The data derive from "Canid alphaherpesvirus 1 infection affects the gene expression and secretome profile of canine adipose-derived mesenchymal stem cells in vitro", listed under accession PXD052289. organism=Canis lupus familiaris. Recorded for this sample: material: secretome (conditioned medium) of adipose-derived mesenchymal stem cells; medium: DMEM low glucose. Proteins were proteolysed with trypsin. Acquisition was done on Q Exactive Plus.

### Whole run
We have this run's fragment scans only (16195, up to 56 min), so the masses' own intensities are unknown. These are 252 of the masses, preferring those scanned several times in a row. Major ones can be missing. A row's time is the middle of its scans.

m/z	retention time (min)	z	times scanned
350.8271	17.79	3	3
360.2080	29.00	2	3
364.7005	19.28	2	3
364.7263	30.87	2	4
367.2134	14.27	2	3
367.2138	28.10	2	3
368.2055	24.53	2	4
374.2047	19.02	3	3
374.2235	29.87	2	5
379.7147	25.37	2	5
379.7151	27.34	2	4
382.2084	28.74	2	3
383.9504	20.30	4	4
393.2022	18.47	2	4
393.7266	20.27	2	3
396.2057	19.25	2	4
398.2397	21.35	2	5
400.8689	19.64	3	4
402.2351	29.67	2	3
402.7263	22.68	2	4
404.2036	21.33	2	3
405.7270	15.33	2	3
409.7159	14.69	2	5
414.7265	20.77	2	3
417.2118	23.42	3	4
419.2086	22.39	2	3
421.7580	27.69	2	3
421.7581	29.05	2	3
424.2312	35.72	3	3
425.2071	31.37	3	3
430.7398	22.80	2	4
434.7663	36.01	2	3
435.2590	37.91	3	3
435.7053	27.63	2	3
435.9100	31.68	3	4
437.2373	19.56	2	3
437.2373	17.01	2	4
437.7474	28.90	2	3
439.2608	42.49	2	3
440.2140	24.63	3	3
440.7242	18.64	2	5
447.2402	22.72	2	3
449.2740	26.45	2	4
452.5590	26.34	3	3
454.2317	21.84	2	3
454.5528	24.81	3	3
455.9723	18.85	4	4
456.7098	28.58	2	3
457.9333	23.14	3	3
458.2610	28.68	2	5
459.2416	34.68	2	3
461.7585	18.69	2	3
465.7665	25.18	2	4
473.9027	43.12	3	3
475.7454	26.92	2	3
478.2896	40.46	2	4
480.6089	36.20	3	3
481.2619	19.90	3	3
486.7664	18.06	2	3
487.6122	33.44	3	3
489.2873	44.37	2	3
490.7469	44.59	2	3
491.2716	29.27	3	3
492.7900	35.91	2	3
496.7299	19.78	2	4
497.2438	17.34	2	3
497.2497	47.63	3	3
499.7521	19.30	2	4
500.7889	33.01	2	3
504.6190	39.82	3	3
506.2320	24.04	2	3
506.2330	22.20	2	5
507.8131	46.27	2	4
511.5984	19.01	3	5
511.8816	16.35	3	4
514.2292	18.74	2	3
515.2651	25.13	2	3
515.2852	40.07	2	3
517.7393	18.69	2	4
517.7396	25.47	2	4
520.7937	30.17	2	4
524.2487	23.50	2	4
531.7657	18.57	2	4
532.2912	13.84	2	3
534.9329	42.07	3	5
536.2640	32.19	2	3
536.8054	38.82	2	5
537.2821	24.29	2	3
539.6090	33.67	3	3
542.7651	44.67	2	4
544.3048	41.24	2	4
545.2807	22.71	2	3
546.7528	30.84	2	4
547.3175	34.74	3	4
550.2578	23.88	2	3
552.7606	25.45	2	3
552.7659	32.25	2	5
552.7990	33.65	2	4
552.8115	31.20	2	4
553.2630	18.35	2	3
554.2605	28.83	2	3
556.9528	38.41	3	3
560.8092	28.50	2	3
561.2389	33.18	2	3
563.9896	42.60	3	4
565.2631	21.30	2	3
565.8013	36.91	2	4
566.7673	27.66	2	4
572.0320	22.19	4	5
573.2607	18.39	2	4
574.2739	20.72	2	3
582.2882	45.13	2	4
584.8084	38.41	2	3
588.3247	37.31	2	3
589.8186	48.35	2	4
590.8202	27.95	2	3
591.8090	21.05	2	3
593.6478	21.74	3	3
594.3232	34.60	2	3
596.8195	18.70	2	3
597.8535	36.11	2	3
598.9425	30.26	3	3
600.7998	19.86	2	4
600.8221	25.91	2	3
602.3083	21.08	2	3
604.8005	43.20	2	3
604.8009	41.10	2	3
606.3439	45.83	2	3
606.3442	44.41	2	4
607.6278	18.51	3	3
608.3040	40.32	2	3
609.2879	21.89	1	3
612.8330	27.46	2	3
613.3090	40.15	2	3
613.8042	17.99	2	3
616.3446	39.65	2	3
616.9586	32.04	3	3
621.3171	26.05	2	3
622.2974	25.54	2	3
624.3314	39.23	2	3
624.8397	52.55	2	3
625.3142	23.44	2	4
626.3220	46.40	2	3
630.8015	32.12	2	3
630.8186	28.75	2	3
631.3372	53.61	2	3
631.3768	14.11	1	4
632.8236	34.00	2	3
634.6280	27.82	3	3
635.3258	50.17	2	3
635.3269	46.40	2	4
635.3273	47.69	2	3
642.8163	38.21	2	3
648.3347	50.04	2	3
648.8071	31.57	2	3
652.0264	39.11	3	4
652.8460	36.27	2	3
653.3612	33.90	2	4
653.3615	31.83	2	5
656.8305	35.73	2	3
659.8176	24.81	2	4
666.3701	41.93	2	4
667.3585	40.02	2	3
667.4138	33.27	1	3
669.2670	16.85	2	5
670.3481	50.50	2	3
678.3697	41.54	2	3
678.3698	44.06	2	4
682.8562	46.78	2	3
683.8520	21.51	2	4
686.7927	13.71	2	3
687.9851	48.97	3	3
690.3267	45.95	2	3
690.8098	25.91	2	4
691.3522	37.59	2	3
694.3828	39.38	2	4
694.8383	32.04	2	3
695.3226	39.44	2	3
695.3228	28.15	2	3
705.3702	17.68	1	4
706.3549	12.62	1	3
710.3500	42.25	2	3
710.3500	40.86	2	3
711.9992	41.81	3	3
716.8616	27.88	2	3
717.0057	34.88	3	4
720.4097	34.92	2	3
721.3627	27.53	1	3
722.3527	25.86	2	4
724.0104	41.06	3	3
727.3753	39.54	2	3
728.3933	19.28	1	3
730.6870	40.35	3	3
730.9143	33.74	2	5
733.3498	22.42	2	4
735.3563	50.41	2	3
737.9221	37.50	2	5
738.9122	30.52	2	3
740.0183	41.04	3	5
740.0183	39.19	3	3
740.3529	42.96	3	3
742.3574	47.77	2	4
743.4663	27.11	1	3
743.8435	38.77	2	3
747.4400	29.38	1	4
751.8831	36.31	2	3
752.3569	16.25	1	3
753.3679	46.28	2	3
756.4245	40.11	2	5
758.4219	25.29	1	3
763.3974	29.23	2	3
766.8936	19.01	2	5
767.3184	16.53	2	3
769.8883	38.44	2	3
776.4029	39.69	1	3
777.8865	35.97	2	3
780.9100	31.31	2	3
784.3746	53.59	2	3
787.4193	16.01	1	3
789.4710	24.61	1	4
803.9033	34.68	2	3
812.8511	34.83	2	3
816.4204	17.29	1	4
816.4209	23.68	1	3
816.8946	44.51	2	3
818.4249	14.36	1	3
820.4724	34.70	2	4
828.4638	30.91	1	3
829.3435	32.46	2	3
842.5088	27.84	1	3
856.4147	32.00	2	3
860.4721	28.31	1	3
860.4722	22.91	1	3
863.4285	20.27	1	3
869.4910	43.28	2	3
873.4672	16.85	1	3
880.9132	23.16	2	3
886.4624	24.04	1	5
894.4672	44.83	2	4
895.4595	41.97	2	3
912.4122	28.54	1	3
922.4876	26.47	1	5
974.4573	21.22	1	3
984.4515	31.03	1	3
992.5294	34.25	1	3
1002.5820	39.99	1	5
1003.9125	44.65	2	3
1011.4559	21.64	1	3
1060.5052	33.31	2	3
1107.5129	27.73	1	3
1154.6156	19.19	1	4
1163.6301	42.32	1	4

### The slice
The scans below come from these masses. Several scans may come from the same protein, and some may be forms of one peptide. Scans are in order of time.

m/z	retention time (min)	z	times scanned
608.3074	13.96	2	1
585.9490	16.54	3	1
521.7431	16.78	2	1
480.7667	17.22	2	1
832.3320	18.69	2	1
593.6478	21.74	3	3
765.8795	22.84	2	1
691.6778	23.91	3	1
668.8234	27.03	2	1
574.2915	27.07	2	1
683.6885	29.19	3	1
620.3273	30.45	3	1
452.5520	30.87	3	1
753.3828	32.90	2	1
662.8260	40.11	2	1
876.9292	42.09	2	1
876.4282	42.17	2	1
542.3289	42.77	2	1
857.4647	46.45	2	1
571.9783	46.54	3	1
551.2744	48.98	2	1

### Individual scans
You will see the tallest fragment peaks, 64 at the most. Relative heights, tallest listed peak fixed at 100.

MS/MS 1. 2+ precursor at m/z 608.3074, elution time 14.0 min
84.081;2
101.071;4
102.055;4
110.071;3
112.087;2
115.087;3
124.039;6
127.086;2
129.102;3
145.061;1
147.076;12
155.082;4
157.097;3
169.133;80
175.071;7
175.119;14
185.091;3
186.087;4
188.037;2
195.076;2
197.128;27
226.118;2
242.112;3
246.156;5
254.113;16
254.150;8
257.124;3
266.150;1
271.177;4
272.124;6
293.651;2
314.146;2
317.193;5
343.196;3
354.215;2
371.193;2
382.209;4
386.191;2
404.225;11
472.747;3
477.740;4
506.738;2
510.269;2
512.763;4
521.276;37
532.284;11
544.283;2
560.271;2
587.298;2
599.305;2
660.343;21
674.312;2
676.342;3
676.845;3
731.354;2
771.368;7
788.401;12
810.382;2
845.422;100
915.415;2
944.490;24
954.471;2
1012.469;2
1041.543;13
Peptide matches:
1. SSPVGQQQSAAR (confidence 99%)
From: Latent-transforming growth factor beta-binding protein 2 (A0A8C0P704)
Peak annotations:
m/z 101.07: imm Q
m/z 112.09: imm R-NH3
m/z 129.10: int. VG-CO
m/z 147.08: a2
m/z 157.10: int. VG
m/z 169.13: int. PV-CO
m/z 175.07: b2
m/z 175.12: y1
m/z 185.09: int. SP
m/z 186.09: int. GQ
m/z 197.13: int. PV
m/z 246.16: y2
m/z 254.11: b3-H2O
m/z 254.15: int. PVG
m/z 257.12: int. QQ
m/z 272.12: b3
m/z 314.15: int. GQQ
m/z 317.19: y3
m/z 343.20: a4
m/z 371.19: b4
m/z 382.21: int. PVGQ
m/z 386.19: y7-NH3 2+
m/z 404.23: y4
m/z 472.75: y9 2+
m/z 510.27: int. PVGQQ
m/z 512.76: y10-NH3 2+
m/z 521.28: y10 2+
m/z 532.28: y5
m/z 599.31: parent-H2O 2+
m/z 660.34: y6
m/z 771.37: y7-NH3
m/z 788.40: y7
m/z 845.42: y8
m/z 944.49: y9
m/z 1041.54: y10

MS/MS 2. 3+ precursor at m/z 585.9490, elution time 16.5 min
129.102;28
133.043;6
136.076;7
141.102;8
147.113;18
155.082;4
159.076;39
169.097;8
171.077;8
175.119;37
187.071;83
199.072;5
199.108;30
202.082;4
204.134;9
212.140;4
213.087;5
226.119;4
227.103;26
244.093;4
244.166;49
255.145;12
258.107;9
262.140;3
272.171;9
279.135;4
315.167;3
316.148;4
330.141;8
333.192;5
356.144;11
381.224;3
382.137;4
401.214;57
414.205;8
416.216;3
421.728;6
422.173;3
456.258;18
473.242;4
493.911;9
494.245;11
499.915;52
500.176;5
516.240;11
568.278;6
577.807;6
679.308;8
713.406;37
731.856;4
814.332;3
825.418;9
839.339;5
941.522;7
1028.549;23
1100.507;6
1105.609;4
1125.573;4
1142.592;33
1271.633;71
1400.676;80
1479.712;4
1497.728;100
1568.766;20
Peptide matches:
1. GEAPEENSVETRPSPR selected as M+1 (confidence 99%)
From: Latent-transforming growth factor beta-binding protein 2 (A0A8C0P704)
Peak annotations:
m/z 141.10: int. AP-CO
m/z 159.08: a2
m/z 169.10: int. AP
m/z 175.12: y1
m/z 187.07: b2
m/z 199.11: int. PE-CO
m/z 202.08: int. NS
m/z 227.10: int. PE
m/z 244.09: int. EN
m/z 255.15: y2-NH3
m/z 258.11: b3
m/z 272.17: y2
m/z 316.15: int. SVE
m/z 356.14: int. PEE
m/z 421.73: y7 2+
m/z 456.26: y4
m/z 499.92: y13 3+
m/z 713.41: y6
m/z 825.42: y7-NH3
m/z 941.52: y8
m/z 1028.55: y9
m/z 1125.57: y10-NH3
m/z 1142.59: y10
m/z 1271.63: y11
m/z 1400.68: y12
m/z 1479.71: y13-H2O
m/z 1497.73: y13
m/z 1568.77: y14

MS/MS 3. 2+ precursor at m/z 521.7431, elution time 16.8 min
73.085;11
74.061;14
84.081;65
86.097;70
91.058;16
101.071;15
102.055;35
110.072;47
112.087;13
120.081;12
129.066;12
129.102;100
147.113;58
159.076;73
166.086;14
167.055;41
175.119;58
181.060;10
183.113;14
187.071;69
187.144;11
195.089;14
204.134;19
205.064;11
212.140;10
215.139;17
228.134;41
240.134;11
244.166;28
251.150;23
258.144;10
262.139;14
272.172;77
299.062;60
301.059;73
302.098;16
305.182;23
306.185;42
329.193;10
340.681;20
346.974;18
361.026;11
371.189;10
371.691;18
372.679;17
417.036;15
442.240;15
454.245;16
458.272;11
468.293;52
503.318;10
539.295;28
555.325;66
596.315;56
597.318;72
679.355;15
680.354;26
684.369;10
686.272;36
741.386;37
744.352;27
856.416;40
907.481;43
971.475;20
Peptide matches:
1. GEDGESPVPR (confidence 99%)
From: Dickkopf-related protein 3 (DKK3, A0A8P0NAE2)
Peak annotations:
m/z 102.06: imm E
m/z 112.09: imm R-NH3
m/z 159.08: a2
m/z 175.12: y1
m/z 187.07: b2
m/z 272.17: y2
m/z 302.10: b3
m/z 468.29: y4
m/z 555.33: y5
m/z 684.37: y6
m/z 741.39: y7
m/z 856.42: y8

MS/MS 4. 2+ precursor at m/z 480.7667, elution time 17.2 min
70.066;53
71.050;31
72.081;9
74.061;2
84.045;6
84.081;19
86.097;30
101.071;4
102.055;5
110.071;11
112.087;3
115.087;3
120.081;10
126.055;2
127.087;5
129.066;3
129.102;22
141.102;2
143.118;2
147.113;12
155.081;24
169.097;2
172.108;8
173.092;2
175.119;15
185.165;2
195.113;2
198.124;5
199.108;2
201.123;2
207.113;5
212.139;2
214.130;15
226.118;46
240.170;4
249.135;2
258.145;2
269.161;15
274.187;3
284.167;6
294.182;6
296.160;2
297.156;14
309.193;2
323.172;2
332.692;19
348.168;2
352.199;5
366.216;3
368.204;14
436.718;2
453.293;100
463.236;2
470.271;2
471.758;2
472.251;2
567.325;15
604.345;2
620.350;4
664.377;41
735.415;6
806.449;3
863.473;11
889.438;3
Peptide matches:
1. PGAAPPTPPR (confidence 99%)
From: Latent-transforming growth factor beta-binding protein 2 (A0A8C0P704)
Peak annotations:
m/z 70.07: imm P
m/z 74.06: imm T
m/z 101.07: int. GA-CO
m/z 112.09: imm R-NH3
m/z 127.09: a2
m/z 129.07: int. GA
m/z 141.10: int. AP-CO
m/z 155.08: b2
m/z 169.10: int. AP
m/z 175.12: y1
m/z 195.11: int. PP
m/z 198.12: a3
m/z 199.11: int. PT
m/z 226.12: b3
m/z 269.16: a4
m/z 284.17: y5 2+
m/z 296.16: int. PPT
m/z 297.16: b4
m/z 332.69: y6 2+
m/z 352.20: y3-NH3
m/z 470.27: y4
m/z 471.76: parent-H2O 2+
m/z 472.25: parent-NH3 2+
m/z 567.33: y5
m/z 664.38: y6
m/z 735.42: y7
m/z 806.45: y8
m/z 863.47: y9

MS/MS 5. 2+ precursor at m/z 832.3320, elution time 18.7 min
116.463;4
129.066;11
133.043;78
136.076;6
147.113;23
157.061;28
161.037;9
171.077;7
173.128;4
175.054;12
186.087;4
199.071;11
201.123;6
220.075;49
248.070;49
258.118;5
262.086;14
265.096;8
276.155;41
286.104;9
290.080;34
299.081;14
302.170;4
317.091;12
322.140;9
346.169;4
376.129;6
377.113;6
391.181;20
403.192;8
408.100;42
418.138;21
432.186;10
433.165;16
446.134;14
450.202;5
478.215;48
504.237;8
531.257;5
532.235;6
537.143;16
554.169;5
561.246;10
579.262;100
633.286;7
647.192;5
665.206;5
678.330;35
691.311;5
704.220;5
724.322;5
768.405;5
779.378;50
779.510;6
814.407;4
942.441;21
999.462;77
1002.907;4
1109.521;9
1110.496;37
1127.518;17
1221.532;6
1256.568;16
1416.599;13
Peptide matches:
1. C[Carbamidomethyl]SC[Carbamidomethyl]EQGYTVTSDEK (confidence 99%)
From: Latent-transforming growth factor beta-binding protein 2 (A0A8C0P704)
Peak annotations:
m/z 133.04: a1
m/z 136.08: imm Y
m/z 147.11: y1
m/z 173.13: int. TV-CO
m/z 186.09: int. QG
m/z 201.12: int. TV
m/z 220.08: a2
m/z 248.07: b2
m/z 262.09: int. C[Carbamidomethyl]E-CO
m/z 276.16: y2
m/z 290.08: int. C[Carbamidomethyl]E
m/z 302.17: int. TVT
m/z 322.14: int. GYT
m/z 377.11: int. SC[Carbamidomethyl]E
m/z 391.18: y3
m/z 408.10: b3
m/z 418.14: int. C[Carbamidomethyl]EQ
m/z 450.20: int. QGYT
m/z 478.22: y4
m/z 537.14: b4
m/z 561.25: y5-H2O
m/z 579.26: y5
m/z 647.19: b5-H2O
m/z 665.21: b5
m/z 678.33: y6
m/z 704.22: b6-H2O
m/z 779.38: y7
m/z 942.44: y8
m/z 999.46: y9
m/z 1110.50: y10-NH3
m/z 1127.52: y10
m/z 1256.57: y11
m/z 1416.60: y12

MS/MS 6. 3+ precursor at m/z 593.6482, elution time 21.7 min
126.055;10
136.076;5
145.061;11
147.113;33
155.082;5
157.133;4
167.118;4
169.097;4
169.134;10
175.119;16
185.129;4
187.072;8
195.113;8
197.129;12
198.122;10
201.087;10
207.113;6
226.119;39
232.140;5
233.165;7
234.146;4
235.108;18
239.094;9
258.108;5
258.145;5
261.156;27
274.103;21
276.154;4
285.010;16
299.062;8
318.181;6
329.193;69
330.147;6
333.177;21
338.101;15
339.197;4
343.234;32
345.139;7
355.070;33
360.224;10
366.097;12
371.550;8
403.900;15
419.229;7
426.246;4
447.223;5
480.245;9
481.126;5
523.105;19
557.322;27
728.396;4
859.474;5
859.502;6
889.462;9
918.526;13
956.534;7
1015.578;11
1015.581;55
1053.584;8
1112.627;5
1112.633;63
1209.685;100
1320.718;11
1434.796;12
Peptide matches:
1. SGEAPQPPPPAAPRPPGR (confidence 99%)
From: Latent-transforming growth factor beta-binding protein 2 (A0A8C0P704)
Peak annotations:
m/z 145.06: b2
m/z 155.08: int. PG
m/z 167.12: int. PP-CO
m/z 169.10: int. AP
m/z 175.12: y1
m/z 187.07: int. GE
m/z 195.11: int. PP
m/z 198.12: int. PQ-CO
m/z 201.09: int. EA
m/z 226.12: int. PQ
m/z 232.14: y2
m/z 258.11: int. GEA
m/z 274.10: b3
m/z 329.19: y3
m/z 345.14: b4
m/z 426.25: y4
m/z 918.53: y9
m/z 1015.58: y10
m/z 1112.63: y11
m/z 1209.69: y12
m/z 1320.72: y13-NH3
m/z 1434.80: y14

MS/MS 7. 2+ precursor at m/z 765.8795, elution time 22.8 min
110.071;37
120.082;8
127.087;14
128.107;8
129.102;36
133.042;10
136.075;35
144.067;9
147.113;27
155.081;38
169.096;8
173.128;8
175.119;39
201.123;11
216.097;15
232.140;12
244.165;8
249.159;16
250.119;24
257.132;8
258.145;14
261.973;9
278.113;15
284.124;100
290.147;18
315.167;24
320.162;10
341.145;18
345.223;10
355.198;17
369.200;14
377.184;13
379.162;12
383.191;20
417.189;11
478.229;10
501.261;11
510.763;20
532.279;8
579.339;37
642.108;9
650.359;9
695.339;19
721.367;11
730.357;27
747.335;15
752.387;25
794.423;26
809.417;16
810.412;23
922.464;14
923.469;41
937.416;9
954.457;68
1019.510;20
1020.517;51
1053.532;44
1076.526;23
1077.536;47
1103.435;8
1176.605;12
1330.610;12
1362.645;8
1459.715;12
Peptide matches:
1. VTNYVC[Carbamidomethyl]SQPLHGR (confidence 99%)
From: Latent-transforming growth factor beta-binding protein 2 (A0A8C0P704)
Peak annotations:
m/z 110.07: imm H
m/z 133.04: imm C(cam)
m/z 136.08: imm Y
m/z 173.13: a2
m/z 175.12: y1
m/z 201.12: b2
m/z 232.14: y2
m/z 315.17: b3
m/z 369.20: y3
m/z 377.18: int. NYV
m/z 379.16: int. TNY
m/z 478.23: b4
m/z 579.34: y5
m/z 794.42: y7
m/z 954.46: y8
m/z 1053.53: y9

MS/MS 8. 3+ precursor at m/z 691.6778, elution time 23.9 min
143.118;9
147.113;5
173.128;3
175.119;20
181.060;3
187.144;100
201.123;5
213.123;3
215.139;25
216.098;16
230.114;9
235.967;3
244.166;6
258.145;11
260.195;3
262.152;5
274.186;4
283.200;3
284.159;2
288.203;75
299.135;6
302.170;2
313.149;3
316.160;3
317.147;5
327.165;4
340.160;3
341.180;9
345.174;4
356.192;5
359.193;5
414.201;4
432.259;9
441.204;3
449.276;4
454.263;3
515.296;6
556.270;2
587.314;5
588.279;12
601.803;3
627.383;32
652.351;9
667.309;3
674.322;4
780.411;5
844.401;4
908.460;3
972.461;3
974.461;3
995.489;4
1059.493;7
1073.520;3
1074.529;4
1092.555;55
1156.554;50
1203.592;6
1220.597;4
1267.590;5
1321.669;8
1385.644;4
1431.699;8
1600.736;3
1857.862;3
Peptide matches:
1. TLSGLSQTQPSQQHM[Oxidation]GLSR selected as M+1 (confidence 99%)
From: Latent-transforming growth factor beta-binding protein 2 (A0A8C0P704)
Peak annotations:
m/z 173.13: int. LS-CO
m/z 175.12: y1
m/z 187.14: a2
m/z 201.12: int. LS
m/z 215.14: b2
m/z 216.10: int. SQ
m/z 230.11: int. QT
m/z 258.15: int. LSG
m/z 262.15: y2
m/z 284.16: b3-H2O
m/z 302.17: b3
m/z 313.15: int. QPS
m/z 327.17: int. TQP
m/z 341.18: b4-H2O
m/z 345.17: int. SGLS
m/z 359.19: b4
m/z 414.20: y7-NH3 2+
m/z 432.26: y4
m/z 441.20: int. QPSQ
m/z 454.26: b5-H2O
m/z 652.35: y6-CH4SO
m/z 780.41: y7-CH4SO
m/z 844.40: y7
m/z 908.46: y8-CH4SO
m/z 972.46: y8
m/z 1059.49: y9
m/z 1092.56: y10-CH4SO
m/z 1156.55: y10
m/z 1267.59: y11-NH3
m/z 1385.64: y12
m/z 1600.74: y14
m/z 1857.86: y17

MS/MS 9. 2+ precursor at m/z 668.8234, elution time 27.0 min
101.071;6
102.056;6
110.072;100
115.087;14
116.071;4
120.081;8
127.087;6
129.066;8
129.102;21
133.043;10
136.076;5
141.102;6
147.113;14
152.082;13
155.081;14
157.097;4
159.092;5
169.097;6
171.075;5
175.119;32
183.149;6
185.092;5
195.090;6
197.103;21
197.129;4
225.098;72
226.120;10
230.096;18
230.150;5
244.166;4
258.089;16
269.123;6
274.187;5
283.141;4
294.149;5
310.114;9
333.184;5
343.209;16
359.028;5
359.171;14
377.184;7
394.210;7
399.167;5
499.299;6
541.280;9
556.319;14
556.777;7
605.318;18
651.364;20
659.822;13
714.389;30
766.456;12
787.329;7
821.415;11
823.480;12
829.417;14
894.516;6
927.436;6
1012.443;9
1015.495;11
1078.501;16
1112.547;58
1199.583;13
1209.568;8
Peptide matches:
1. HSPWDGNSIPAR (confidence 99%)
From: Latent-transforming growth factor beta-binding protein 2 (A0A8C0P704)
Peak annotations:
m/z 110.07: imm H
m/z 141.10: int. PA-CO
m/z 157.10: int. SP-CO
m/z 159.09: imm W
m/z 169.10: int. PA
m/z 175.12: y1
m/z 185.09: int. SP
m/z 197.10: a2
m/z 225.10: b2
m/z 343.21: y3
m/z 399.17: int. PWD
m/z 556.78: y10 2+
m/z 659.82: parent-H2O 2+
m/z 714.39: y7
m/z 829.42: y8
m/z 1015.50: y9
m/z 1112.55: y10
m/z 1199.58: y11

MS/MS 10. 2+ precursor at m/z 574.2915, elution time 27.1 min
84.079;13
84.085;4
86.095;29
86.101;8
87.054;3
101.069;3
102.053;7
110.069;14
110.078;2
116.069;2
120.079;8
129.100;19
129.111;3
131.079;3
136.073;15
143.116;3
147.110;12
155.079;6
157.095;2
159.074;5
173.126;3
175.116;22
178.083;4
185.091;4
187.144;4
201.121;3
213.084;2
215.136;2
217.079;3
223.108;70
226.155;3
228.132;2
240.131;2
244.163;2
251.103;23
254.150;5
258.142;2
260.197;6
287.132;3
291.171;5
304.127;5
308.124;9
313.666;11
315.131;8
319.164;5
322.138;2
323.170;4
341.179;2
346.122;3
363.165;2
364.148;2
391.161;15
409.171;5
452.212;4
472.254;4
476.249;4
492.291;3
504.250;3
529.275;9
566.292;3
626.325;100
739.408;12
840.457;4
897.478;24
Peptide matches:
1. SYGTLPGPAER (confidence 99%)
From: Latent-transforming growth factor beta-binding protein 2 (A0A8C0P704)
Peak annotations:
m/z 86.10: imm L/I
m/z 136.07: imm Y
m/z 175.12: y1
m/z 223.11: a2
m/z 251.10: b2
m/z 287.13: y2-NH3
m/z 304.13: int. YGT-H2O
m/z 308.12: b3
m/z 313.67: y6 2+
m/z 322.14: int. YGT
m/z 323.17: int. PGPA
m/z 391.16: b4-H2O
m/z 409.17: b4
m/z 452.21: int. PGPAE
m/z 472.25: y4
m/z 504.25: b5-H2O
m/z 529.28: y5
m/z 626.33: y6
m/z 739.41: y7
m/z 840.46: y8
m/z 897.48: y9

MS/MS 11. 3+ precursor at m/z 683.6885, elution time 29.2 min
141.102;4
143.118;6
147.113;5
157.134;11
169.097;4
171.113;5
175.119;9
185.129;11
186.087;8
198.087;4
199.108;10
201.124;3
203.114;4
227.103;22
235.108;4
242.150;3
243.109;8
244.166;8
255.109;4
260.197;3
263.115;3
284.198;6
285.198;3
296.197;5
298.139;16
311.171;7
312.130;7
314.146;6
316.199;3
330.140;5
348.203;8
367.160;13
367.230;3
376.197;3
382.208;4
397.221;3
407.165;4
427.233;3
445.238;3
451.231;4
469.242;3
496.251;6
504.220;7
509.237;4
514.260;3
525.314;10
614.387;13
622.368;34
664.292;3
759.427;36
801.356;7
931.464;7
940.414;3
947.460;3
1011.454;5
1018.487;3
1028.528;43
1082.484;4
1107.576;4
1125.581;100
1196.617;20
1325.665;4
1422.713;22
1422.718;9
Peptide matches:
1. LAGGQSIPEAPPGDHPPGPVR (confidence 99%)
From: Latent-transforming growth factor beta-binding protein 2 (A0A8C0P704)
Peak annotations:
m/z 141.10: int. AP-CO
m/z 157.13: a2
m/z 169.10: int. AP
m/z 175.12: y1
m/z 185.13: b2
m/z 186.09: int. GQ
m/z 199.11: int. PE-CO
m/z 201.12: int. SI
m/z 227.10: int. PE
m/z 242.15: b3
m/z 243.11: int. GGQ
m/z 298.14: int. PEA
m/z 314.15: int. AGGQ
m/z 330.14: int. GGQS
m/z 367.16: int. PPGD
m/z 407.17: int. PGDH
m/z 427.23: b5
m/z 496.25: b6-H2O
m/z 504.22: int. PPGDH
m/z 514.26: b6
m/z 525.31: y5
m/z 622.37: y6
m/z 759.43: y7
m/z 1028.53: y10
m/z 1107.58: y11-H2O
m/z 1125.58: y11
m/z 1196.62: y12
m/z 1325.67: y13
m/z 1422.71: y14

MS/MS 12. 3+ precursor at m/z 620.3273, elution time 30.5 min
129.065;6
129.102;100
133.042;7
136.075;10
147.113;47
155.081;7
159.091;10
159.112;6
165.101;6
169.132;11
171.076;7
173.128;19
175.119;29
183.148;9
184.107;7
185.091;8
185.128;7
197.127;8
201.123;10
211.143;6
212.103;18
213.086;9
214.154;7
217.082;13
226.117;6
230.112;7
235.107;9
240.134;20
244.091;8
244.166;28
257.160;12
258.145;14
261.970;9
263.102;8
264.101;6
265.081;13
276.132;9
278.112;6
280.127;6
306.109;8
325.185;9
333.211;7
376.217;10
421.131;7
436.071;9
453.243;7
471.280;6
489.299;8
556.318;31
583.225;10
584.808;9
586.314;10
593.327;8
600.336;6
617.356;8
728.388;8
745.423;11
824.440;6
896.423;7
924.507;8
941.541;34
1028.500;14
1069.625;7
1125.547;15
Peptide matches:
1. NPSTDFQKPVQQLTQK (confidence 99%)
From: Spermidine synthase (SRM, A0A8C0S062)
Peak annotations:
m/z 129.10: y1-H2O
m/z 147.11: y1
m/z 184.11: a2
m/z 212.10: b2
m/z 257.16: y2-H2O
m/z 258.15: y2-NH3
m/z 325.19: int. PVQ
m/z 376.22: y3
m/z 453.24: int. PVQQ
m/z 471.28: y8 2+
m/z 489.30: y4
m/z 600.34: y5-NH3
m/z 617.36: y5
m/z 728.39: y6-NH3
m/z 745.42: y6
m/z 824.44: y14 2+
m/z 924.51: y8-NH3
m/z 941.54: y8
m/z 1069.63: y9

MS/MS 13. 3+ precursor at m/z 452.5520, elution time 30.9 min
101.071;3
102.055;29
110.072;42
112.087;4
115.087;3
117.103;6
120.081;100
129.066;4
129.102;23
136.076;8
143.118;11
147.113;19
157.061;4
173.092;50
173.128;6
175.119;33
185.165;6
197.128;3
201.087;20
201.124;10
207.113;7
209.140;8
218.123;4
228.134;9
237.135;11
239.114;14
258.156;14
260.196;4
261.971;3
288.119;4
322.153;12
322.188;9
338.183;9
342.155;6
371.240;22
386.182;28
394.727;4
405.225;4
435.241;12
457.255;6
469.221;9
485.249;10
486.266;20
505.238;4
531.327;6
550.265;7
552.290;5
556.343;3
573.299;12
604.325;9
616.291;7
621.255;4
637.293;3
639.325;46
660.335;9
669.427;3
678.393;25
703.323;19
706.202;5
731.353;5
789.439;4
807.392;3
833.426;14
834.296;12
Peptide matches:
1. FTHVFSSDLM[Oxidation]R (confidence 99%)
From: Fructose-2,6-bisphosphatase TIGAR (TIGAR, A0A8C0TN64)
Peak annotations:
m/z 110.07: imm H
m/z 112.09: imm R-NH3
m/z 120.08: imm F
m/z 175.12: y1
m/z 218.12: y3 2+
m/z 258.16: y2-CH4SO
m/z 322.15: y2
m/z 338.18: int. THV
m/z 371.24: y3-CH4SO
m/z 386.18: b3
m/z 435.24: y3
m/z 457.26: a4
m/z 485.25: b4
m/z 486.27: y4-CH4SO
m/z 550.27: y4
m/z 573.30: y5-CH4SO
m/z 637.29: y5
m/z 660.34: y6-CH4SO
Probable second peptide in the scan: AESFM[Oxidation]FR (2+), giving b2 201.09, b3 288.12, y2 322.19, y3 469.22, y4 616.29, y5 703.32

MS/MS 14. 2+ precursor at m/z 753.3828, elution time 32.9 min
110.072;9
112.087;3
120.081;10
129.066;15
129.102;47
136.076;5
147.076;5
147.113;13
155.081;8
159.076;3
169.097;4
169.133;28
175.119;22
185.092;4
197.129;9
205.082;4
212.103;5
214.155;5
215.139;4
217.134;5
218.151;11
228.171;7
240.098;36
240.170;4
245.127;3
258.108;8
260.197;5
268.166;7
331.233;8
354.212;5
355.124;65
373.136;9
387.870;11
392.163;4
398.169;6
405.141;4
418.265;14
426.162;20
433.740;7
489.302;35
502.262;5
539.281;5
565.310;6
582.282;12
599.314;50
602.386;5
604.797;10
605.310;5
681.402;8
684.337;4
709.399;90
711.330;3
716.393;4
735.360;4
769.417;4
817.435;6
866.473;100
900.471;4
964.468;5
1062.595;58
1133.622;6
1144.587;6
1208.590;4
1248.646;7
Peptide matches:
1. EQDAPVPGLPPTER (confidence 99%)
From: Latent-transforming growth factor beta-binding protein 2 (A0A8C0P704)
Peak annotations:
m/z 112.09: imm R-NH3
m/z 155.08: int. PG
m/z 169.10: int. AP
m/z 169.13: int. PV-CO
m/z 175.12: y1
m/z 197.13: int. PV
m/z 240.10: b2-H2O
m/z 258.11: b2
m/z 268.17: int. APV
m/z 355.12: b3-H2O
m/z 373.14: b3
m/z 426.16: b4-H2O
m/z 433.74: y8 2+
m/z 502.26: y4
m/z 582.28: y5-NH3
m/z 599.31: y5
m/z 769.42: y7
m/z 866.47: y8
m/z 1062.60: y10
m/z 1133.62: y11
m/z 1248.65: y12

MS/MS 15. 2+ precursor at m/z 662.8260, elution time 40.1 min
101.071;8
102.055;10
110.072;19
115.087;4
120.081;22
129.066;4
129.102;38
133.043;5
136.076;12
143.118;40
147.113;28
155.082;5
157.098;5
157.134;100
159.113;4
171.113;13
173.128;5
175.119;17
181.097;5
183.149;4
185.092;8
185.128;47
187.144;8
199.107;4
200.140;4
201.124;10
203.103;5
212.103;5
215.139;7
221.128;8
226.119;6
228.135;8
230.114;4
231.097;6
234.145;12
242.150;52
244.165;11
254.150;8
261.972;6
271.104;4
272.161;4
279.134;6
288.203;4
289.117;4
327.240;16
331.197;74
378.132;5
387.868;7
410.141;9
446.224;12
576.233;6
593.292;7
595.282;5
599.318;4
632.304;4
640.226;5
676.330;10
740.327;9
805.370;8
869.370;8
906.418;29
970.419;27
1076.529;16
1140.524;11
Peptide matches:
1. ALGITEM[Oxidation]FDPSK (confidence 99%)
From: Serpin family E member 2 (SERPINE2, A0A8P0TUR7)
Peak annotations:
m/z 102.06: imm E
m/z 120.08: imm F
m/z 129.10: y1-H2O
m/z 143.12: int. LG-CO
m/z 147.11: y1
m/z 157.10: int. PS-CO
m/z 157.13: a2
m/z 171.11: int. LG
m/z 185.09: int. PS
m/z 185.13: b2
m/z 187.14: int. IT-CO
m/z 203.10: int. TE-CO
m/z 215.14: int. IT
m/z 231.10: int. TE
m/z 234.15: y2
m/z 242.15: b3
m/z 254.15: int. GIT-H2O
m/z 272.16: int. GIT
m/z 331.20: y3
m/z 378.13: int. TEM[Oxidation]
m/z 410.14: int. M[Oxidation]FD
m/z 446.22: y4
m/z 593.29: y5
m/z 676.33: y6-CH4SO
m/z 740.33: y6
m/z 805.37: y7-CH4SO
m/z 869.37: y7
m/z 906.42: y8-CH4SO
m/z 970.42: y8
m/z 1076.53: y10-CH4SO
m/z 1140.52: y10

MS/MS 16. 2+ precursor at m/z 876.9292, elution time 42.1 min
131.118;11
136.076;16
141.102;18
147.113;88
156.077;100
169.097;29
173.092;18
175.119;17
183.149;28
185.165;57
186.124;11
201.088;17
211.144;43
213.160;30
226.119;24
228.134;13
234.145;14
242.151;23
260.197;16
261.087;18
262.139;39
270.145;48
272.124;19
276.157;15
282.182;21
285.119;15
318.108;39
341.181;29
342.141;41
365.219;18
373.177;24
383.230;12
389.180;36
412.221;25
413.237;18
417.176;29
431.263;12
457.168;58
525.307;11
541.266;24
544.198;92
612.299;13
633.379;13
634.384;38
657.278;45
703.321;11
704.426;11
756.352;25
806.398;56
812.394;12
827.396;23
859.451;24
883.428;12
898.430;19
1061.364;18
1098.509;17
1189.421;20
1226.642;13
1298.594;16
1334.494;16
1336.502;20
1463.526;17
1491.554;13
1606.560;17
Peptide matches:
1. LPATAAEAEAAVISN[Deamidated]GEH selected as M+1 (confidence 55%)
From: Hydroxymethylglutaryl-CoA synthase (HMGCS1, A0A8I3MM03), if the peptide is right
Peak annotations:
m/z 156.08: y1
m/z 183.15: a2
m/z 211.14: b2
m/z 242.15: int. AAV
m/z 270.15: int. PAT
m/z 272.12: int. AAE
m/z 282.18: b3
m/z 285.12: y2
m/z 341.18: int. PATA
m/z 342.14: y3
m/z 365.22: b4-H2O
m/z 383.23: b4
m/z 412.22: int. PATAA
m/z 457.17: y4
m/z 525.31: b6
m/z 544.20: y5
m/z 657.28: y6
m/z 756.35: y7
m/z 827.40: y8
m/z 898.43: y9
m/z 1098.51: y11
m/z 1298.59: y13

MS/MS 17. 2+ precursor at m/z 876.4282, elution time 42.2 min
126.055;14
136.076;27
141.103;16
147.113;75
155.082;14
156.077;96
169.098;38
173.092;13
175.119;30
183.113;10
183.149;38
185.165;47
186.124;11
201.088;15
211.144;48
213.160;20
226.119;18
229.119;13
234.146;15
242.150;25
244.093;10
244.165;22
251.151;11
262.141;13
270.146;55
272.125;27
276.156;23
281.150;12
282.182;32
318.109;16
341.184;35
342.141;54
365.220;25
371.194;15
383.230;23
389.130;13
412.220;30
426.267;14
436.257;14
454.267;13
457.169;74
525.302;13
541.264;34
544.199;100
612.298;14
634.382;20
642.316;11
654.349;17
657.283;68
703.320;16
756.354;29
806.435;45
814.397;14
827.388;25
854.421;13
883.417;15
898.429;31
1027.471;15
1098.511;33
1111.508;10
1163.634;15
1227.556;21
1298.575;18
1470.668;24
Peptide matches:
1. LPATAAEAEAAVISN[Deamidated]GEH (confidence 99%)
From: Hydroxymethylglutaryl-CoA synthase (HMGCS1, A0A8I3MM03)
Peak annotations:
m/z 141.10: int. PA-CO
m/z 155.08: int. AT-H2O
m/z 156.08: y1
m/z 169.10: int. PA
m/z 173.09: int. AT
m/z 183.15: a2
m/z 185.17: int. VI-CO
m/z 201.09: int. AE
m/z 211.14: b2
m/z 213.16: int. VI
m/z 242.15: int. AAV
m/z 270.15: int. PAT
m/z 272.13: int. AAE
m/z 282.18: b3
m/z 341.18: int. PATA
m/z 342.14: y3
m/z 365.22: b4-H2O
m/z 371.19: int. EAAV
m/z 383.23: b4
m/z 389.13: int. SN[Deamidated]GE
m/z 412.22: int. PATAA
m/z 436.26: b5-H2O
m/z 454.27: b5
m/z 457.17: y4
m/z 525.30: b6
m/z 541.26: int. PATAAE
m/z 544.20: y5
m/z 654.35: b7
m/z 657.28: y6
m/z 756.35: y7
m/z 827.39: y8
m/z 854.42: b9
m/z 898.43: y9
m/z 1027.47: y10
m/z 1098.51: y11
m/z 1227.56: y12
m/z 1298.58: y13
m/z 1470.67: y15

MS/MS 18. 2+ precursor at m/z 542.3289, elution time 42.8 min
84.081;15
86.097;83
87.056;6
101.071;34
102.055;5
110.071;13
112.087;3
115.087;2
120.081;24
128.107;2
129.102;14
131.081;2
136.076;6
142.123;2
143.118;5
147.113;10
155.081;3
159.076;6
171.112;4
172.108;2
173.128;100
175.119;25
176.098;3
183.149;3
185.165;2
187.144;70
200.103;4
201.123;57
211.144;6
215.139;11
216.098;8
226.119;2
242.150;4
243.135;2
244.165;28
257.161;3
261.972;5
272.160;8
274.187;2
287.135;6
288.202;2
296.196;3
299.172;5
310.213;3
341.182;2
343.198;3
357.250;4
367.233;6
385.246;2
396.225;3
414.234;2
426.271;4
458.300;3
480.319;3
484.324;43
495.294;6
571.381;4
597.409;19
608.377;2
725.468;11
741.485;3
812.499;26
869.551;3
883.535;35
Peptide matches:
1. SLASQLPLVR (confidence 99%)
From: Latent-transforming growth factor beta-binding protein 2 (A0A8C0P704)
Peak annotations:
m/z 86.10: imm L/I
m/z 101.07: imm Q
m/z 112.09: imm R-NH3
m/z 131.08: int. AS-CO
m/z 159.08: int. AS
m/z 173.13: a2
m/z 175.12: y1
m/z 183.15: int. LP-CO
m/z 201.12: b2
m/z 211.14: int. LP
m/z 216.10: int. SQ
m/z 242.15: int. QL
m/z 244.17: a3
m/z 257.16: y2-NH3
m/z 272.16: b3
m/z 274.19: y2
m/z 287.14: int. ASQ
m/z 310.21: int. PLV
m/z 341.18: b4-H2O
m/z 484.32: y4
m/z 597.41: y5
m/z 725.47: y6
m/z 812.50: y7
m/z 883.54: y8
Probable second peptide in the scan: TIQAVLTIPK (2+), giving y1 147.11, b2 215.14, b3 343.20, y3 357.25, b4 414.23, y4 458.30, y5 571.38, y7 741.49, y8 869.55

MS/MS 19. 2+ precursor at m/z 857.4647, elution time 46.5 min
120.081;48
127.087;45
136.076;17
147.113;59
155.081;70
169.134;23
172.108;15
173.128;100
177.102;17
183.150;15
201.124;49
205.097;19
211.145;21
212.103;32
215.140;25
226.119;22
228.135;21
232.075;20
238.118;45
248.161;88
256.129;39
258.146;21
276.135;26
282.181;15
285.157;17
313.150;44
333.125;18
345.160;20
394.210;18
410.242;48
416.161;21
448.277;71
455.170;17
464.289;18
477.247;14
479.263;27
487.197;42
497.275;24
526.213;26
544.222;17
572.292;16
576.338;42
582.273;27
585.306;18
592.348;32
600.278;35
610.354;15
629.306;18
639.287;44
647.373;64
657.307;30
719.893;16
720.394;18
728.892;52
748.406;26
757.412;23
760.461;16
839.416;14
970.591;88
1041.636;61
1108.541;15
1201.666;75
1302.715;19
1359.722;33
Peptide matches:
1. SLGPGTC[Carbamidomethyl]ALPLAQSITK (confidence 99%)
From: Latent-transforming growth factor beta-binding protein 2 (A0A8C0P704)
Peak annotations:
m/z 127.09: int. GP-CO
m/z 147.11: y1
m/z 155.08: int. GP
m/z 173.13: a2
m/z 183.15: int. LP-CO
m/z 201.12: b2
m/z 211.15: int. LP
m/z 212.10: int. GPG
m/z 215.14: int. IT
m/z 232.08: int. C[Carbamidomethyl]A
m/z 238.12: int. PGT-H2O
m/z 248.16: y2
m/z 256.13: int. PGT
m/z 258.15: b3
m/z 282.18: int. ALP
m/z 313.15: int. GPGT
m/z 333.13: int. TC[Carbamidomethyl]A
m/z 345.16: int. C[Carbamidomethyl]AL
m/z 394.21: b5-H2O
m/z 410.24: int. PLAQ
m/z 416.16: int. PGTC[Carbamidomethyl]
m/z 448.28: y4
m/z 487.20: int. PGTC[Carbamidomethyl]A
m/z 497.28: int. PLAQS
m/z 576.34: y5
m/z 600.28: int. PGTC[Carbamidomethyl]AL
m/z 610.35: int. PLAQSI
m/z 647.37: y6
m/z 719.89: y14-H2O 2+
m/z 720.39: y14-NH3 2+
m/z 728.89: y14 2+
m/z 748.41: y15-H2O 2+
m/z 757.41: y15 2+
m/z 760.46: y7
m/z 839.42: b9-H2O
m/z 970.59: y9
m/z 1041.64: y10
m/z 1201.67: y11
m/z 1302.72: y12
m/z 1359.72: y13

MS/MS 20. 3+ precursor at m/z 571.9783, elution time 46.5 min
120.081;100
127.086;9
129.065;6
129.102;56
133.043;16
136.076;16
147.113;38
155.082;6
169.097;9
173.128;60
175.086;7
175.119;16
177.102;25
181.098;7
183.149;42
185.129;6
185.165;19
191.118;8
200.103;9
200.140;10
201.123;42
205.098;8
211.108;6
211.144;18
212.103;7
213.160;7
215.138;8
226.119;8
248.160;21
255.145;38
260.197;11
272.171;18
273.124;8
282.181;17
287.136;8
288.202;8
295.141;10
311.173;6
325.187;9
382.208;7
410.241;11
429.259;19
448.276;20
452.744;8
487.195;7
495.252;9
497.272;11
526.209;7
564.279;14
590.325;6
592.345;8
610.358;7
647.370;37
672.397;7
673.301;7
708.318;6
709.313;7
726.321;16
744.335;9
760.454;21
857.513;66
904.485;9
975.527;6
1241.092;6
The same neutral mass as scan 19, in a different charge state and at about the same time. Shared peaks include scan 19's b2, y1, y2, y4, y6 and y7.
Peptide matches:
1. SLGPGTC[Carbamidomethyl]ALPLAQSITK (confidence 99%)
From: Latent-transforming growth factor beta-binding protein 2 (A0A8C0P704)
Peak annotations:
m/z 129.10: y1-H2O
m/z 133.04: imm C(cam)
m/z 147.11: y1
m/z 173.13: a2
m/z 201.12: b2
m/z 212.10: int. GPG
m/z 248.16: y2
m/z 282.18: int. ALP
m/z 287.14: int. AQS
m/z 325.19: int. LGPG
m/z 410.24: int. PLAQ
m/z 429.26: y8 2+
m/z 448.28: y4
m/z 487.20: int. PGTC[Carbamidomethyl]A
m/z 495.25: b6-H2O
m/z 497.27: int. PLAQS
m/z 610.36: int. PLAQSI
m/z 647.37: y6
m/z 673.30: b7
m/z 726.32: b8-H2O
m/z 744.34: b8
m/z 760.45: y7
m/z 857.51: y8

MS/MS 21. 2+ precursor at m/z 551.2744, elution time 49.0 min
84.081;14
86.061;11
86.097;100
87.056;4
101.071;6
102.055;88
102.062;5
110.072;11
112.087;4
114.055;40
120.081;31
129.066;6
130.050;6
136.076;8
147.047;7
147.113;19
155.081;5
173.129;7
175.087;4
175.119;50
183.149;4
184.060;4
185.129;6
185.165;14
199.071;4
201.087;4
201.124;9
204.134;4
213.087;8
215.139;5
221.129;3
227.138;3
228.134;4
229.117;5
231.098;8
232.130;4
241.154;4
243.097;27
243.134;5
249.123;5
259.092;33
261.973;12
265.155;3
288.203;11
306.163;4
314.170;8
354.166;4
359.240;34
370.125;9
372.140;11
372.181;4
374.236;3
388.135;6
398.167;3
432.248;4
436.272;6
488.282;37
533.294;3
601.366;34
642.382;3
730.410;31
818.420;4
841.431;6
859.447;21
Peptide matches:
1. [Acetyl]-AEEELEALR (confidence 99%)
From: Programmed cell death protein 5 (PDCD5, A0A8C0R9J7)
Peak annotations:
m/z 86.06: a1
m/z 86.10: imm L/I
m/z 102.06: imm E
m/z 112.09: imm R-NH3
m/z 114.06: b1
m/z 175.12: y1
m/z 185.13: int. AL
m/z 201.09: int. EA
m/z 215.14: int. EL-CO
m/z 231.10: int. EE-CO
m/z 243.10: b2
m/z 243.13: int. EL
m/z 259.09: int. EE
m/z 288.20: y2
m/z 314.17: int. LEA
m/z 359.24: y3
m/z 370.13: int. EEE-H2O
m/z 372.14: b3
m/z 388.14: int. EEE
m/z 488.28: y4
m/z 601.37: y5
m/z 730.41: y6
m/z 859.45: y7

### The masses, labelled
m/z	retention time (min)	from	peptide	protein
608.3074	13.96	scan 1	SSPVGQQQSAAR	Latent-transforming growth factor beta-binding protein 2 (A0A8C0P704)
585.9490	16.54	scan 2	GEAPEENSVETRPSPR selected as M+1	Latent-transforming growth factor beta-binding protein 2 (A0A8C0P704)
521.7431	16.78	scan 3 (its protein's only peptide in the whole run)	GEDGESPVPR	DKK3 (rests on one peptide)
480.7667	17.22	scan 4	PGAAPPTPPR	Latent-transforming growth factor beta-binding protein 2 (A0A8C0P704)
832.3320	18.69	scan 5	C[Carbamidomethyl]SC[Carbamidomethyl]EQGYTVTSDEK	Latent-transforming growth factor beta-binding protein 2 (A0A8C0P704)
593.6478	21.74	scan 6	SGEAPQPPPPAAPRPPGR	Latent-transforming growth factor beta-binding protein 2 (A0A8C0P704)
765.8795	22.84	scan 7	VTNYVC[Carbamidomethyl]SQPLHGR	Latent-transforming growth factor beta-binding protein 2 (A0A8C0P704)
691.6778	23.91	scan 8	TLSGLSQTQPSQQHM[Oxidation]GLSR selected as M+1	Latent-transforming growth factor beta-binding protein 2 (A0A8C0P704)
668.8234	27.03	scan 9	HSPWDGNSIPAR	Latent-transforming growth factor beta-binding protein 2 (A0A8C0P704)
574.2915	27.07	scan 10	SYGTLPGPAER	Latent-transforming growth factor beta-binding protein 2 (A0A8C0P704)
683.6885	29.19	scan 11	LAGGQSIPEAPPGDHPPGPVR	Latent-transforming growth factor beta-binding protein 2 (A0A8C0P704)
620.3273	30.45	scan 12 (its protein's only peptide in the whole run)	NPSTDFQKPVQQLTQK	SRM (rests on one peptide)
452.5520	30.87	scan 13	FTHVFSSDLM[Oxidation]R	TIGAR
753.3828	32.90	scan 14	EQDAPVPGLPPTER	Latent-transforming growth factor beta-binding protein 2 (A0A8C0P704)
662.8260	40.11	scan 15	ALGITEM[Oxidation]FDPSK	SERPINE2
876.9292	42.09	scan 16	LPATAAEAEAAVISN[Deamidated]GEH selected as M+1 (uncertain)	HMGCS1, if the peptide is right
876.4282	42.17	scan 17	LPATAAEAEAAVISN[Deamidated]GEH	HMGCS1
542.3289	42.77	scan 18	SLASQLPLVR	Latent-transforming growth factor beta-binding protein 2 (A0A8C0P704)
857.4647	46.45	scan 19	SLGPGTC[Carbamidomethyl]ALPLAQSITK	Latent-transforming growth factor beta-binding protein 2 (A0A8C0P704)
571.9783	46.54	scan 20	SLGPGTC[Carbamidomethyl]ALPLAQSITK	Latent-transforming growth factor beta-binding protein 2 (A0A8C0P704)
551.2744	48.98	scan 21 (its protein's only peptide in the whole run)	[Acetyl]-AEEELEALR	PDCD5 (rests on one peptide)

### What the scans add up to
- Scans 1, 2, 4, 5, 6, 7, 8, 9, 10, 11, 14, 18, 19 and 20: 13 peptides of Latent-transforming growth factor beta-binding protein 2 (A0A8C0P704). These scans cover residues 74-87, 124-135, 151-160, 263-291, 491-506, 513-542, 664-680, 747-757, 1020-1033, 1376-1396 and 1573-1585 of its 1830 residues.